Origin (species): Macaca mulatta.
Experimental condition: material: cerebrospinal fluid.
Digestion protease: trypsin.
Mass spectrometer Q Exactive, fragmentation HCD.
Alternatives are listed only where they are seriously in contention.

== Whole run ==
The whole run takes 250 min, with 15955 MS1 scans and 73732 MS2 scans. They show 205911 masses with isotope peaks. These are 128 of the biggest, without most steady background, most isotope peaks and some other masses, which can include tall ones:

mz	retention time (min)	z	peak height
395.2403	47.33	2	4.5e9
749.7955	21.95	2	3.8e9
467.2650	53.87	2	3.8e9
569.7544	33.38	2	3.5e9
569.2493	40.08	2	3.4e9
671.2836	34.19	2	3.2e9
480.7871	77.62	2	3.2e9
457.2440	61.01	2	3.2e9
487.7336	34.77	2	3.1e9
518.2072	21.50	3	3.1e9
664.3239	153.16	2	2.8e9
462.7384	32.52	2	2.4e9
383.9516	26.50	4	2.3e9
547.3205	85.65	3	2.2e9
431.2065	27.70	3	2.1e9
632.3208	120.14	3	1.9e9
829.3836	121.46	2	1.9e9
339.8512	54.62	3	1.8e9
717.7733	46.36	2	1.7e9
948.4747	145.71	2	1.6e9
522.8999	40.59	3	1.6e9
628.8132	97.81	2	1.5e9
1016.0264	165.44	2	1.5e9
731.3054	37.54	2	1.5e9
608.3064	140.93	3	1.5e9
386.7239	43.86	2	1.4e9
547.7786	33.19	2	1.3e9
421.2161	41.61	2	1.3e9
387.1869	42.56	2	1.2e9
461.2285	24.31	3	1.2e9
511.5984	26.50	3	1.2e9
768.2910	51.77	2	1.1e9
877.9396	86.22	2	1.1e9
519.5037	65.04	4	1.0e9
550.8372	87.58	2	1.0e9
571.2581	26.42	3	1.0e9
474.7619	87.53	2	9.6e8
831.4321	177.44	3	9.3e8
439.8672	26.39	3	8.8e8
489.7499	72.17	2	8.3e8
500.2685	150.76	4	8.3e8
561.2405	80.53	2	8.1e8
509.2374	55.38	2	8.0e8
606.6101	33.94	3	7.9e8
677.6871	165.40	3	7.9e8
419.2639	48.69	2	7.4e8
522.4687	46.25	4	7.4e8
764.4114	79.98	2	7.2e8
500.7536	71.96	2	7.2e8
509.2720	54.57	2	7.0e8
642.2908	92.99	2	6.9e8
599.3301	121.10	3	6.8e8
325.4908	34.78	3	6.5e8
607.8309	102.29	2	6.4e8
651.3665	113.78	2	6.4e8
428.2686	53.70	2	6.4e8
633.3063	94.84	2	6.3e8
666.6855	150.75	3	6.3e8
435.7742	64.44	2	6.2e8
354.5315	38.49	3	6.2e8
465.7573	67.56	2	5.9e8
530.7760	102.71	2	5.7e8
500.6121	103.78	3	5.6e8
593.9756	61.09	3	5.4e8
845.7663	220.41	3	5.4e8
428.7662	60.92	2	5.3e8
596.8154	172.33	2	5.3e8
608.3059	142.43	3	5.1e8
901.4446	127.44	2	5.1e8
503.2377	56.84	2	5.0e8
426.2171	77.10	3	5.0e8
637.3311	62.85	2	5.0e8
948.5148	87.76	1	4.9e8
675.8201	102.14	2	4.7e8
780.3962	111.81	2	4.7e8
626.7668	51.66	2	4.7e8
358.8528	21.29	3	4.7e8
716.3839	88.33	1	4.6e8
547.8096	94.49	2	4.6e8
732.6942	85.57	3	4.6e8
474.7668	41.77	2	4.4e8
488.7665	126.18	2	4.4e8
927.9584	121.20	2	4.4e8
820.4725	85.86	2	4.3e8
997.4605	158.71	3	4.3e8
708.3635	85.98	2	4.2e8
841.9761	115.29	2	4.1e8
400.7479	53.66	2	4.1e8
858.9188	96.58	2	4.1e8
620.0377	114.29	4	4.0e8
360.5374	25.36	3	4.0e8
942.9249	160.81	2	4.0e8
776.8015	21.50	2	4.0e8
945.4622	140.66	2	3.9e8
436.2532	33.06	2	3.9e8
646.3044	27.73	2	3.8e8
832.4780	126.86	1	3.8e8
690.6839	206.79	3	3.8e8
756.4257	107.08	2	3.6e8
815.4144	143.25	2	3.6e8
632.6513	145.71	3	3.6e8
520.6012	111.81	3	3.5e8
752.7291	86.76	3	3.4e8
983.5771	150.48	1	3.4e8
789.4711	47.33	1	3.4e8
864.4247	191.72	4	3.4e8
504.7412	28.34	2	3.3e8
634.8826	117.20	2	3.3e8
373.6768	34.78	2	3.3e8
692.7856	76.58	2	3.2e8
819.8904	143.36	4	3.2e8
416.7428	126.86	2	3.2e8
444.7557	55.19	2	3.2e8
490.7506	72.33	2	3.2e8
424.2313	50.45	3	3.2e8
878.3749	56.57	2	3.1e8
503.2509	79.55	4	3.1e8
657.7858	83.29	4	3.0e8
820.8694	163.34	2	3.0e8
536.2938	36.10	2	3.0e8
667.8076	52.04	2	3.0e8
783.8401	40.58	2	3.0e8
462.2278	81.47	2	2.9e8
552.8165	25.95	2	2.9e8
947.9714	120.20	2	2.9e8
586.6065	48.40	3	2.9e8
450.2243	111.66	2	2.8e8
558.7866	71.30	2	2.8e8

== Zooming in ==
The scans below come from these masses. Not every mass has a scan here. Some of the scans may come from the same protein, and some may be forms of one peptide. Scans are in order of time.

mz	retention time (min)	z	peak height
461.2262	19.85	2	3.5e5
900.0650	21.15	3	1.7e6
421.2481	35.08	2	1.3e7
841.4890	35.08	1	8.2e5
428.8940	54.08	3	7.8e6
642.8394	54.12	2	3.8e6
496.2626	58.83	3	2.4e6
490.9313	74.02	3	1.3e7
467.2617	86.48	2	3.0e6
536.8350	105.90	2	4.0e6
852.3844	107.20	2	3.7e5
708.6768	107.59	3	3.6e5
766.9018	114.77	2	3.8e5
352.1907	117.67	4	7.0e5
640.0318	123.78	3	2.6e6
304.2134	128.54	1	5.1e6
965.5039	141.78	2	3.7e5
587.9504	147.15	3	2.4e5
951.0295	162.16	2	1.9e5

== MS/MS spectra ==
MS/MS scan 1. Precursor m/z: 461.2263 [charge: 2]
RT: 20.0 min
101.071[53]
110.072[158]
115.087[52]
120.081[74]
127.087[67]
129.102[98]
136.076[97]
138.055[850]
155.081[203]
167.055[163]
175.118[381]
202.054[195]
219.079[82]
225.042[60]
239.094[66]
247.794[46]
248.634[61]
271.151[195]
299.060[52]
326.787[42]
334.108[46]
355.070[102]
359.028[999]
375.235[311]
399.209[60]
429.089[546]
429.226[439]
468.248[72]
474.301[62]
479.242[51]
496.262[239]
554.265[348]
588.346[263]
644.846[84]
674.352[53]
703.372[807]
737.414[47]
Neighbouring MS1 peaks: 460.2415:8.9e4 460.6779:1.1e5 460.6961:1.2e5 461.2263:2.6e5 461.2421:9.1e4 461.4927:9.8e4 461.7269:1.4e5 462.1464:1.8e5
Proposed peptides:
- AM(ox)DNVTVR (confidence 0.99)
Protein: Neurotrimin (NTM, H9FV42)
Peak annotations: 175.118 (y1) | 375.235 (y3) | 474.301 (y4) | 588.346 (y5) | 703.372 (y6) | 219.079 (b2) | 334.108 (b3) | 155.081 (b2-CH4SO) | 429.226 (p-CH4SO²⁺)

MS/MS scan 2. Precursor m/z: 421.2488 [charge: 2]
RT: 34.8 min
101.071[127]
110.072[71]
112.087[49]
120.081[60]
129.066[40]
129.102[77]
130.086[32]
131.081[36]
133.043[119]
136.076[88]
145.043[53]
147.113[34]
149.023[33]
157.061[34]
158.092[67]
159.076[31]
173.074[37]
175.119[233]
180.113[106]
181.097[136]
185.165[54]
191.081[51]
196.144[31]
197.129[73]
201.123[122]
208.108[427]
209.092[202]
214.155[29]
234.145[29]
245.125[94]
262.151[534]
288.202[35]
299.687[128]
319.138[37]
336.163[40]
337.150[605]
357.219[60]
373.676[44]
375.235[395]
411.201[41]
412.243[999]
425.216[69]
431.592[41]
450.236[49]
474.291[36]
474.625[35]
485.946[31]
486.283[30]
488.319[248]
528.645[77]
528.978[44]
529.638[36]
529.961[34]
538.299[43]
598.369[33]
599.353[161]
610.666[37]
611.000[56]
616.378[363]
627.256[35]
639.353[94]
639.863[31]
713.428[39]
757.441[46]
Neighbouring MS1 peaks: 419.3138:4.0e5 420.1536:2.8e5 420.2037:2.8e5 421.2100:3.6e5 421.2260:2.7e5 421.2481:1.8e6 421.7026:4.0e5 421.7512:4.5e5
Proposed peptides:
- QPQLISR (confidence 0.99)
Protein: Vitronectin (EGK_08321, G7NGJ1)
Peak annotations: 175.119 (y1) | 262.151 (y2) | 375.235 (y3) | 488.319 (y4) | 616.378 (y5) | 713.428 (y6) | 357.219 (y6²⁺) | 158.092 (y1-NH3) | 245.125 (y2-NH3) | 598.369 (y5-H2O) | 599.353 (y5-NH3) | 299.687 (y5-H2O²⁺) | 208.108 (b2-H2O) | 209.092 (b2-NH3) | 336.163 (b3-H2O) | 337.150 (b3-NH3) | 450.236 (b4-NH3) | 101.071 (a1) | 412.243 (p-H2O²⁺) | 201.123 (int IS) | 112.087 (imm. R-NH3)

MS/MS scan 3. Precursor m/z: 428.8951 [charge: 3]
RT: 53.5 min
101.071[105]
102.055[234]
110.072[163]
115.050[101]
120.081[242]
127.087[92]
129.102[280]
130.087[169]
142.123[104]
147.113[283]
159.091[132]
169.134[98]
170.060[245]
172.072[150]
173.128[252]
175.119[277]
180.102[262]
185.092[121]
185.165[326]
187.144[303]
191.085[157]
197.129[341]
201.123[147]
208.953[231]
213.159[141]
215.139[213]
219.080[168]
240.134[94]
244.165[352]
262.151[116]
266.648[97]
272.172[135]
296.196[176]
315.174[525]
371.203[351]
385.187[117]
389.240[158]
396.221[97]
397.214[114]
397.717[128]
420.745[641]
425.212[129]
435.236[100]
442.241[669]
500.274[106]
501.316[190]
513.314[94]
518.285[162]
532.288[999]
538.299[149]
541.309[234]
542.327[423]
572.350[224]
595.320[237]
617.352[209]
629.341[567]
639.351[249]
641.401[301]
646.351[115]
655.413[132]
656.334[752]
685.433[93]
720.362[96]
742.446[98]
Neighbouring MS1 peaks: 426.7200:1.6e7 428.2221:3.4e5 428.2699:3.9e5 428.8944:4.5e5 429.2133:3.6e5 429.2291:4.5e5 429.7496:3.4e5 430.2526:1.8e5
Proposed peptides:
- RVDAVDPPYPR (confidence 0.99)
Protein: Vitronectin (EGK_08321, G7NGJ1)
Peak annotations: 175.119 (y1) | 272.172 (y2) | 435.236 (y3) | 532.288 (y4) | 266.648 (y4²⁺) | 629.341 (y5) | 315.174 (y5²⁺) | 371.203 (b3) | 442.241 (b4) | 541.309 (b5) | 656.334 (b6) | 120.081 (b2-NH3²⁺) | 425.212 (b4-NH3) | 262.151 (b5-H2O²⁺) | 513.314 (a5)

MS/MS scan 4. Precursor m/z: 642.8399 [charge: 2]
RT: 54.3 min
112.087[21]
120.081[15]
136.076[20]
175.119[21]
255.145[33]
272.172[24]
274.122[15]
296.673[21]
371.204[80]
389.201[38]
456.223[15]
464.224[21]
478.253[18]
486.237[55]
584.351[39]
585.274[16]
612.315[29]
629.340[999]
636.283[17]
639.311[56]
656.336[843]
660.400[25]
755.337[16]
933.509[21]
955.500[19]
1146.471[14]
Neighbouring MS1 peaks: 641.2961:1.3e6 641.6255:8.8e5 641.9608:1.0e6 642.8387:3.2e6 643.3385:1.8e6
Same neutral mass as scan 3, in a different charge state. Recurring here: scan 3's b3, b6, y1, y2 and y5.
Proposed peptides:
- RVDAVDPPYPR (confidence 0.90)
Protein: Vitronectin (EGK_08321, G7NGJ1)
Peak annotations: 175.119 (y1) | 272.172 (y2) | 629.340 (y5) | 371.204 (b3) | 656.336 (b6) | 255.145 (y2-NH3) | 612.315 (y5-NH3) | 639.311 (b6-NH3) | 112.087 (imm. R-NH3) | 136.076 (imm. Y)

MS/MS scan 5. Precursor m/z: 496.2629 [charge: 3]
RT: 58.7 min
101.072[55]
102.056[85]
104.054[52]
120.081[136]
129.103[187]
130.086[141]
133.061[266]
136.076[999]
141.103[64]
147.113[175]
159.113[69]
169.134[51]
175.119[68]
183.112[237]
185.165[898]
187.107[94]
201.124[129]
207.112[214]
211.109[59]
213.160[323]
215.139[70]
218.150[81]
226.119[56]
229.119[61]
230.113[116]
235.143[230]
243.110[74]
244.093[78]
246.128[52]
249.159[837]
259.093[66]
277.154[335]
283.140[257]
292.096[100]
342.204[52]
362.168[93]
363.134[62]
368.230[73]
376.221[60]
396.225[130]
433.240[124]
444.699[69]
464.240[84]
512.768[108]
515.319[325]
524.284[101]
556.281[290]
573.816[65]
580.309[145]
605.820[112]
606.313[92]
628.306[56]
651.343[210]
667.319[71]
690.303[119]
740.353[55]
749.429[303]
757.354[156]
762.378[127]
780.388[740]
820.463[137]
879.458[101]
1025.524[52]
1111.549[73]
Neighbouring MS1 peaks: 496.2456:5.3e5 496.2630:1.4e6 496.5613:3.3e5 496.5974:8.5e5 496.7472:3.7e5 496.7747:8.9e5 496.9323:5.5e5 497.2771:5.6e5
Proposed peptides:
- IYVSGM(ox)APHPSLAK (confidence 0.99)
Protein: Vitronectin (EGK_08321, G7NGJ1)
Peak annotations: 147.113 (y1) | 218.150 (y2) | 515.319 (y5) | 749.429 (y7) | 820.463 (y8) | 512.768 (y10²⁺) | 1111.549 (y11) | 556.281 (y11²⁺) | 605.820 (y12²⁺) | 277.154 (b2) | 376.221 (b3) | 667.319 (b6) | 129.103 (y1-H2O) | 130.086 (y1-NH3) | 201.124 (y2-NH3) | 524.284 (y11-CH4SO²⁺) | 573.816 (y12-CH4SO²⁺) | 249.159 (a2) | 292.096 (int SGM(ox)) | 363.134 (int SGM(ox)A) | 104.054 (imm. M) | 136.076 (imm. Y)
Further peaks fit a co-eluting peptide: LVEAFGGATK (2+), giving 213.160 (b2) | 342.204 (b3) | 433.240 (y5) | 580.309 (y6) | 651.343 (y7) | 780.388 (y8) | 879.458 (y9)

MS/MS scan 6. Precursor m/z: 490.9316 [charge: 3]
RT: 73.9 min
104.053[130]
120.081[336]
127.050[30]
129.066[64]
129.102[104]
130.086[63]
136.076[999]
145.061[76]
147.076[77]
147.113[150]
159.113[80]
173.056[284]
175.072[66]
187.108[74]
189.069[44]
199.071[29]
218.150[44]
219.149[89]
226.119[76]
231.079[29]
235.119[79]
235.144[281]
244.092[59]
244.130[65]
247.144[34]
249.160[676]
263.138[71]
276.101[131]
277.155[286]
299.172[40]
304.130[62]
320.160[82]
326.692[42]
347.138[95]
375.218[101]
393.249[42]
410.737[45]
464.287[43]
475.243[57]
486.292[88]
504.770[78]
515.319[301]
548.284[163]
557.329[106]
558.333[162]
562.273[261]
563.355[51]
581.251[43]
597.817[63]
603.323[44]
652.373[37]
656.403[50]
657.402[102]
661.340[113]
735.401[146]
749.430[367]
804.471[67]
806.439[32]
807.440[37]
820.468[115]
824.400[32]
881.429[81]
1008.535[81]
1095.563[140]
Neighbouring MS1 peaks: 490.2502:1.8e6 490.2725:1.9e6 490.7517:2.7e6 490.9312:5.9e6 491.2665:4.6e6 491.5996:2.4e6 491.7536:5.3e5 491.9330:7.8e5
Compared with scan 5, this peptide measures about 15.99 Da lighter. The peaks in common include scan 5's b2, y1, y2, y5, y7 and y8. Shifted by that mass, divided by the ion's charge: scan 5's y10²⁺ to 504.770, y11 to 1095.563, y11²⁺ to 548.284, y12²⁺ to 597.817.
Proposed peptides:
- IYVSGMAPHPSLAK (confidence 0.99)
Protein: Vitronectin (EGK_08321, G7NGJ1)
Peak annotations: 147.113 (y1) | 218.150 (y2) | 515.319 (y5) | 652.373 (y6) | 326.692 (y6²⁺) | 749.430 (y7) | 375.218 (y7²⁺) | 820.468 (y8) | 410.737 (y8²⁺) | 1008.535 (y10) | 504.770 (y10²⁺) | 1095.563 (y11) | 548.284 (y11²⁺) | 597.817 (y12²⁺) | 277.155 (b2) | 129.102 (y1-H2O) | 130.086 (y1-NH3) | 249.160 (a2) | 127.050 (int SG-H2O) | 145.061 (int SG) | 159.113 (int VS-CO) | 187.108 (int VS) | 189.069 (int GM) | 226.119 (int VSG-H2O) | 235.119 (int PH) | 235.144 (int YV-CO) | 244.130 (int VSG) | 263.138 (int YV) | 276.101 (int SGM) | 347.138 (int SGMA) | 603.323 (int PHPSLA) | 104.053 (imm. M) | 136.076 (imm. Y)

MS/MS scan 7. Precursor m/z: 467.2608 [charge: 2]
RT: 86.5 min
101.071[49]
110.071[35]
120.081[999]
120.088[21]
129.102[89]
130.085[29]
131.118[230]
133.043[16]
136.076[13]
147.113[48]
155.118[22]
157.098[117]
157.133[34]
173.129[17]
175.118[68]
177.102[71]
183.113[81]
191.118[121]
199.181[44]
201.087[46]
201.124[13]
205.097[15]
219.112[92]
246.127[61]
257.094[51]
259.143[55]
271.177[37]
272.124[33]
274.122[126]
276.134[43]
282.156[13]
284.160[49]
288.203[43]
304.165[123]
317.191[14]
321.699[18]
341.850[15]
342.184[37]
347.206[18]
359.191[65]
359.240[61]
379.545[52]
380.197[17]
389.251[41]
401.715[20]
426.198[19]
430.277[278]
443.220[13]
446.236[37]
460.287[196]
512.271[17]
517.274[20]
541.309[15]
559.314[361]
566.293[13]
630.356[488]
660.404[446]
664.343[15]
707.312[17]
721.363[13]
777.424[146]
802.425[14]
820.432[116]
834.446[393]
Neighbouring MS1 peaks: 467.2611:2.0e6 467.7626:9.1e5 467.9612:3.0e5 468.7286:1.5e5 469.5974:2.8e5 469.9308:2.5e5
Proposed peptides:
- VGFAEAARL (confidence 0.99)
Protein: Cathepsin D (EGK_05855, G7NBL1)
Peak annotations: 288.203 (y2) | 359.240 (y3) | 430.277 (y4) | 559.314 (y5) | 630.356 (y6) | 777.424 (y7) | 834.446 (y8) | 157.098 (b2) | 304.165 (b3) | 802.425 (b8) | 401.715 (b8²⁺) | 271.177 (y2-NH3) | 541.309 (y5-H2O) | 129.102 (a2) | 177.102 (int GF-CO) | 191.118 (int FA-CO) | 201.087 (int AE) | 205.097 (int GF) | 219.112 (int FA) | 272.124 (int AEA) | 276.134 (int GFA) | 120.081 (imm. F)

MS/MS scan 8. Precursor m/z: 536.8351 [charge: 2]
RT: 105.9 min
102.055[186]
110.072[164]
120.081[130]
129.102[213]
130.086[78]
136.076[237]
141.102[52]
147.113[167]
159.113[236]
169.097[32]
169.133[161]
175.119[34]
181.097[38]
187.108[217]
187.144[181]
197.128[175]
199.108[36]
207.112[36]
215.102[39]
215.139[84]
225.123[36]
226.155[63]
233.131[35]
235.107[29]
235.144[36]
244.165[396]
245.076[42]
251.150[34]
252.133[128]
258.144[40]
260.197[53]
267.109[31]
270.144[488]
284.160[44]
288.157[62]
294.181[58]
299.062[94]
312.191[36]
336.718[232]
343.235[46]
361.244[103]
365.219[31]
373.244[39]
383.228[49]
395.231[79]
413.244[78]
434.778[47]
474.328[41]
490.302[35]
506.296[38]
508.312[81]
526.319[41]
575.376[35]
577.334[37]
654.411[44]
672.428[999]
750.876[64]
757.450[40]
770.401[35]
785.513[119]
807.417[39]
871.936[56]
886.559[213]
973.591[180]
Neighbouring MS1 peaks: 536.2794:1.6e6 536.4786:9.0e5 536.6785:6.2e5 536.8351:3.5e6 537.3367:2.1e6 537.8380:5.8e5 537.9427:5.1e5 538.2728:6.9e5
Proposed peptides:
- VSTLPTITLK (confidence 0.99)
Protein: Cathepsin D (EGK_05855, G7NBL1)
Peak annotations: 147.113 (y1) | 260.197 (y2) | 361.244 (y3) | 474.328 (y4) | 575.376 (y5) | 672.428 (y6) | 336.718 (y6²⁺) | 785.513 (y7) | 886.559 (y8) | 973.591 (y9) | 187.108 (b2) | 288.157 (b3) | 129.102 (y1-H2O) | 130.086 (y1-NH3) | 343.235 (y3-H2O) | 654.411 (y6-H2O) | 434.778 (y8-H2O²⁺) | 169.097 (b2-H2O) | 270.144 (b3-H2O) | 383.228 (b4-H2O) | 159.113 (a2) | 181.097 (int PT-H2O) | 187.144 (int TL-CO) | 197.128 (int TL-H2O) | 199.108 (int PT) | 215.139 (int TL) | 294.181 (int TLP-H2O) | 312.191 (int TLP) | 526.319 (int PTITL)

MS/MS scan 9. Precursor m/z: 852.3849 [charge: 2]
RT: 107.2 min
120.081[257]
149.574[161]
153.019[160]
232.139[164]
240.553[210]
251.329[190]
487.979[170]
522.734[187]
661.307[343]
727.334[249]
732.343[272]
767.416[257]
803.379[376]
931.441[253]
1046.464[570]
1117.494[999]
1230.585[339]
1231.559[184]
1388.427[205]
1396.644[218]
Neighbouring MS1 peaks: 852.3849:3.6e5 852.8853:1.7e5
Proposed peptides:
- GAEDTLADQAANEWGR (confidence 0.99)
Protein: Serum amyloid A protein (EGK_06437, G7NDT1)
Peak annotations: 232.139 (y2) | 661.307 (y5) | 732.343 (y6) | 803.379 (y7) | 931.441 (y8) | 1046.464 (y9) | 1117.494 (y10) | 1230.585 (y11)

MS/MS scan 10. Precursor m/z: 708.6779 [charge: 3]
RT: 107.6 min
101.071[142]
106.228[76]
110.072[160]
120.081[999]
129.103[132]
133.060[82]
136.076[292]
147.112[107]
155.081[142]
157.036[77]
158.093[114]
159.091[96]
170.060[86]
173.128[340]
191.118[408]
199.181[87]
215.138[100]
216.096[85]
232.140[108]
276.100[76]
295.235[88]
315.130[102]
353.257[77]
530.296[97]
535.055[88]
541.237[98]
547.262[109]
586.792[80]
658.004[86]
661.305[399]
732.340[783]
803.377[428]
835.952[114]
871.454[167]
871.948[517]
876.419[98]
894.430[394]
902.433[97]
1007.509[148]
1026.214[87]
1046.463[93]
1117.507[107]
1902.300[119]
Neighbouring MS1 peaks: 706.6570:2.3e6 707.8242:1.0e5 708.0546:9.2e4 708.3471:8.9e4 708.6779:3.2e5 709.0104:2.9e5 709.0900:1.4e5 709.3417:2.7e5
Compared with scan 9, the neutral mass is about 420.26 Da heavier. Recurring here: scan 9's y2, y5, y6, y7, y9 and y10.
Proposed peptides:
- LLGHGAEDTLADQAANEWGR (confidence 0.90)
Protein: Serum amyloid A protein (EGK_06437, G7NDT1)
Peak annotations: 232.140 (y2) | 547.262 (y4) | 661.305 (y5) | 732.340 (y6) | 803.377 (y7) | 1046.463 (y9) | 1117.507 (y10) | 894.430 (b9) | 1007.509 (b10) | 158.093 (y1-NH3) | 876.419 (b9-H2O) | 199.181 (a2) | 315.130 (int ADQ) | 101.071 (imm. Q) | 110.072 (imm. H) | 159.091 (imm. W)

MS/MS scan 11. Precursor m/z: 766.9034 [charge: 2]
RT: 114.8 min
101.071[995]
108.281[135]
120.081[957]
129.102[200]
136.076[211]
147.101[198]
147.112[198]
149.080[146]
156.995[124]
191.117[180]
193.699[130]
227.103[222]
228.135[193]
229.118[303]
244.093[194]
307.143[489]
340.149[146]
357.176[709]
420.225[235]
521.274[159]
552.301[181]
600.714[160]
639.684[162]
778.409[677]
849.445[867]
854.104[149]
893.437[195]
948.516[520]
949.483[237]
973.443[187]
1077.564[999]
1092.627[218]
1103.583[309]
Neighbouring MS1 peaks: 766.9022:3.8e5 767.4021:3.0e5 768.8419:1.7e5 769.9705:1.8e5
Proposed peptides:
- LDQVEVASGLTLC(cam)K (confidence 0.99)
Protein: Cathepsin D (EGK_05855, G7NBL1)
Peak annotations: 147.112 (y1) | 307.143 (y2) | 420.225 (y3) | 521.274 (y4) | 778.409 (y7) | 849.445 (y8) | 948.516 (y9) | 1077.564 (y10) | 229.118 (b2) | 357.176 (b3) | 129.102 (y1-H2O) | 340.149 (b3-NH3) | 228.135 (int QV) | 244.093 (int DQ) | 101.071 (imm. Q)

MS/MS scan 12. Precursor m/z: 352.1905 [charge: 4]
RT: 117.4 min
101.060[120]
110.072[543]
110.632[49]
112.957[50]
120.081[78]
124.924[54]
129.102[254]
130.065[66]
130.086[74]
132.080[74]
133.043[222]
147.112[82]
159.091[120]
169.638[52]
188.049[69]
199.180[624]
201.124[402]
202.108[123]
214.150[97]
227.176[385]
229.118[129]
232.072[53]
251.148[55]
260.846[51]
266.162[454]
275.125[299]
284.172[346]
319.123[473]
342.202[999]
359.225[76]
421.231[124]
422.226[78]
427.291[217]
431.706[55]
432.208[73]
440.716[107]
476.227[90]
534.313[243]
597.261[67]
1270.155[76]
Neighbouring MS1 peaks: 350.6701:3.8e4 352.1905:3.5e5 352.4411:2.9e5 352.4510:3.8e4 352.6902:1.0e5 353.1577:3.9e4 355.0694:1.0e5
Proposed peptides:
- LLDIAC(cam)WLHHK (confidence 0.99)
Protein: Cathepsin D (EGK_05855, G7NBL1)
Peak annotations: 147.112 (y1) | 284.172 (y2) | 421.231 (y3) | 534.313 (y4) | 440.716 (y6²⁺) | 227.176 (b2) | 342.202 (b3) | 129.102 (y1-H2O) | 130.086 (y1-NH3) | 266.162 (y2-H2O) | 199.180 (a2) | 201.124 (int LD-CO) | 229.118 (int LD) | 251.148 (int LH) | 275.125 (int HH) | 597.261 (int C(cam)WLH) | 110.072 (imm. H) | 133.043 (imm. C(cam)) | 159.091 (imm. W)

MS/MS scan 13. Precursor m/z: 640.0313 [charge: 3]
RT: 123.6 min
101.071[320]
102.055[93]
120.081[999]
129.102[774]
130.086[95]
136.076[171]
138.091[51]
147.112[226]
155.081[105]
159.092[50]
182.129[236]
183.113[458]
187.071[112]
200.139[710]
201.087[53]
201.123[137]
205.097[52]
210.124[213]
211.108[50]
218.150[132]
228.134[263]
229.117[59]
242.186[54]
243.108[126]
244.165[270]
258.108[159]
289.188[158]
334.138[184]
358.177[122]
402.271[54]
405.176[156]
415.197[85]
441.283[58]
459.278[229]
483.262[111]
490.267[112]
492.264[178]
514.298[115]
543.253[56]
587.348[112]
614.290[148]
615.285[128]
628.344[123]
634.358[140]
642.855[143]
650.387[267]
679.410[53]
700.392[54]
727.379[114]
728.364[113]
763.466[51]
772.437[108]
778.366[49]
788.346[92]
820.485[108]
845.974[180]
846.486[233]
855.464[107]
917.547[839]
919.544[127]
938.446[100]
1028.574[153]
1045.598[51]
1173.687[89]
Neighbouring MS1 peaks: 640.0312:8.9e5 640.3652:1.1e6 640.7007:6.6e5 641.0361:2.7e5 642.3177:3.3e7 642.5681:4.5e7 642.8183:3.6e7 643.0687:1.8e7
Proposed peptides:
- QVFGEAIKQPGITFIAAK (confidence 0.99)
Protein: Cathepsin D (EGK_05855, G7NBL1)
Peak annotations: 147.112 (y1) | 218.150 (y2) | 289.188 (y3) | 402.271 (y4) | 650.387 (y6) | 763.466 (y7) | 820.485 (y8) | 917.547 (y9) | 459.278 (y9²⁺) | 1045.598 (y10) | 1173.687 (y11) | 587.348 (y11²⁺) | 679.410 (y13²⁺) | 772.437 (y15²⁺) | 845.974 (y16²⁺) | 228.134 (b2) | 129.102 (y1-H2O) | 130.086 (y1-NH3) | 201.123 (y2-NH3) | 1028.574 (y10-NH3) | 514.298 (y10-H2O²⁺) | 210.124 (b2-H2O) | 211.108 (b2-NH3) | 358.177 (b3-NH3) | 415.197 (b4-NH3) | 543.253 (b5-H2O) | 614.290 (b6-H2O) | 615.285 (b6-NH3) | 727.379 (b7-H2O) | 728.364 (b7-NH3) | 855.464 (b8-H2O) | 492.264 (b9-H2O²⁺) | 101.071 (a1) | 200.139 (a2) | 634.358 (p-NH3³⁺) | 155.081 (int PG) | 187.071 (int GE) | 201.087 (int EA) | 205.097 (int FG) | 242.186 (int IK) | 258.108 (int GEA) | 334.138 (int FGE) | 405.176 (int FGEA) | 441.283 (int AIKQ) | 102.055 (imm. E) | 120.081 (imm. F)

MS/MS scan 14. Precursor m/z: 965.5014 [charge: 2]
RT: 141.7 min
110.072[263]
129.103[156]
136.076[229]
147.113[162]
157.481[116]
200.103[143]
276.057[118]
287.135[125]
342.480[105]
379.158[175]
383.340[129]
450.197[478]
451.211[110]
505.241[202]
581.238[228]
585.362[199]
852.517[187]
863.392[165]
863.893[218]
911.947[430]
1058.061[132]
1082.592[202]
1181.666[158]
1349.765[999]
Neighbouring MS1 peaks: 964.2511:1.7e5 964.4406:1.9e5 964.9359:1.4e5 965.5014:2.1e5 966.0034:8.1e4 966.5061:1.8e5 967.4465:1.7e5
Proposed peptides:
- YSQAMPAVTEGPIPEVLK (confidence 0.90)
Protein: Cathepsin D (EGK_05855, G7NBL1)
Peak annotations: 147.113 (y1) | 585.362 (y5) | 852.517 (y8) | 1082.592 (y10) | 1181.666 (y11) | 1349.765 (y13) | 379.158 (b3) | 450.197 (b4) | 581.238 (b5) | 129.103 (y1-H2O) | 200.103 (int QA) | 287.135 (int SQA) | 136.076 (imm. Y)

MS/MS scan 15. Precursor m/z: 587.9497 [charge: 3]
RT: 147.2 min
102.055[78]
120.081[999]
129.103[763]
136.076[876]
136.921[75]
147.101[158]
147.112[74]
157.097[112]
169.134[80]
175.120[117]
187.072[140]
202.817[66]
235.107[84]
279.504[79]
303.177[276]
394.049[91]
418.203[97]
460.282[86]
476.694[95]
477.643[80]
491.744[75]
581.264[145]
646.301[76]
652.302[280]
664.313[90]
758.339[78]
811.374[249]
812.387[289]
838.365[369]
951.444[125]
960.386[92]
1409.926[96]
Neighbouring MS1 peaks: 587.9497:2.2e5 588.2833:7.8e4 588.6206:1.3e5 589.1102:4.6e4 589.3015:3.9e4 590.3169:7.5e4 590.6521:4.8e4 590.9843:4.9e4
Proposed peptides:
- RSWFSFLGEAYDGAR (confidence 0.99)
Protein: Serum amyloid A protein (EGK_06437, G7NDT1)
Peak annotations: 175.120 (y1) | 303.177 (y3) | 418.203 (y4) | 581.264 (y5) | 652.302 (y6) | 838.365 (y8) | 951.444 (y9) | 664.313 (b5) | 811.374 (b6) | 646.301 (b5-H2O) | 187.072 (int GE) | 235.107 (int FS) | 102.055 (imm. E) | 120.081 (imm. F) | 136.076 (imm. Y)

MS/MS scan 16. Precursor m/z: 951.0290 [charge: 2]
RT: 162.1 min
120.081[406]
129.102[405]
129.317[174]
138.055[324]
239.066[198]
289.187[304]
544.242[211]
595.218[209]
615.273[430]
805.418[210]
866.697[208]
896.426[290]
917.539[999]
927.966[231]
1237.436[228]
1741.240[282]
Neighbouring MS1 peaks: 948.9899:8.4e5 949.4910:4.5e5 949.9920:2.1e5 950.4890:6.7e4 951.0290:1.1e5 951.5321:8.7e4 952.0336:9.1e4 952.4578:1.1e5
Proposed peptides:
- (pyro)-QVFGEAIKQPGITFIAAK (confidence 0.60)
Protein: Cathepsin D (EGK_05855, G7NBL1), if the peptide is right
Peak annotations: 289.187 (y3) | 917.539 (y9) | 544.242 (b5) | 615.273 (b6) | 129.102 (y1-H2O) | 120.081 (imm. F)

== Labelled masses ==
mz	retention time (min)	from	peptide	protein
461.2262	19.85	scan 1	AM(ox)DNVTVR	NTM
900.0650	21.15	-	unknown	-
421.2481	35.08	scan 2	QPQLISR	Vitronectin (G7NGJ1)
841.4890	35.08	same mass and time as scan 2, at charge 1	QPQLISR	Vitronectin (G7NGJ1)
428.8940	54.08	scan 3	RVDAVDPPYPR	Vitronectin (G7NGJ1)
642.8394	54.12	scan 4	RVDAVDPPYPR	Vitronectin (G7NGJ1)
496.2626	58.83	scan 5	IYVSGM(ox)APHPSLAK	Vitronectin (G7NGJ1)
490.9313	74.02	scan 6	IYVSGMAPHPSLAK	Vitronectin (G7NGJ1)
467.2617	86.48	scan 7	VGFAEAARL	Cathepsin D (G7NBL1)
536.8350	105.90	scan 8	VSTLPTITLK	Cathepsin D (G7NBL1)
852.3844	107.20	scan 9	GAEDTLADQAANEWGR	Serum amyloid A protein (G7NDT1)
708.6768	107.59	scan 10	LLGHGAEDTLADQAANEWGR	Serum amyloid A protein (G7NDT1)
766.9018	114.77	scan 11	LDQVEVASGLTLC(cam)K	Cathepsin D (G7NBL1)
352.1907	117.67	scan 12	LLDIAC(cam)WLHHK	Cathepsin D (G7NBL1)
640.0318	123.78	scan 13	QVFGEAIKQPGITFIAAK	Cathepsin D (G7NBL1)
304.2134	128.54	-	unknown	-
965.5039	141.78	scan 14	YSQAMPAVTEGPIPEVLK	Cathepsin D (G7NBL1)
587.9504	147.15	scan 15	RSWFSFLGEAYDGAR	Serum amyloid A protein (G7NDT1)
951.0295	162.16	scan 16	(pyro)-QVFGEAIKQPGITFIAAK (uncertain)	Cathepsin D (G7NBL1), if the peptide is right

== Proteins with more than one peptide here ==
- Scans 2, 3, 4, 5 and 6: 3 peptides of Vitronectin (EGK_08321, G7NGJ1). These scans cover residues 341-347, 364-377 and 464-474 of its 489 residues.
- Scans 7, 8, 11, 12, 13 and 14: 6 peptides of Cathepsin D (EGK_05855, G7NBL1). These scans cover residues 93-110, 150-160, 215-232, 312-325, 370-379 and 442-450 of its 450 residues. Scan 16 may belong here too.
- Scans 9, 10 and 15: 3 peptides of Serum amyloid A protein (EGK_06437, G7NDT1). These scans cover residues 19-33 and 120-139 of its 156 residues.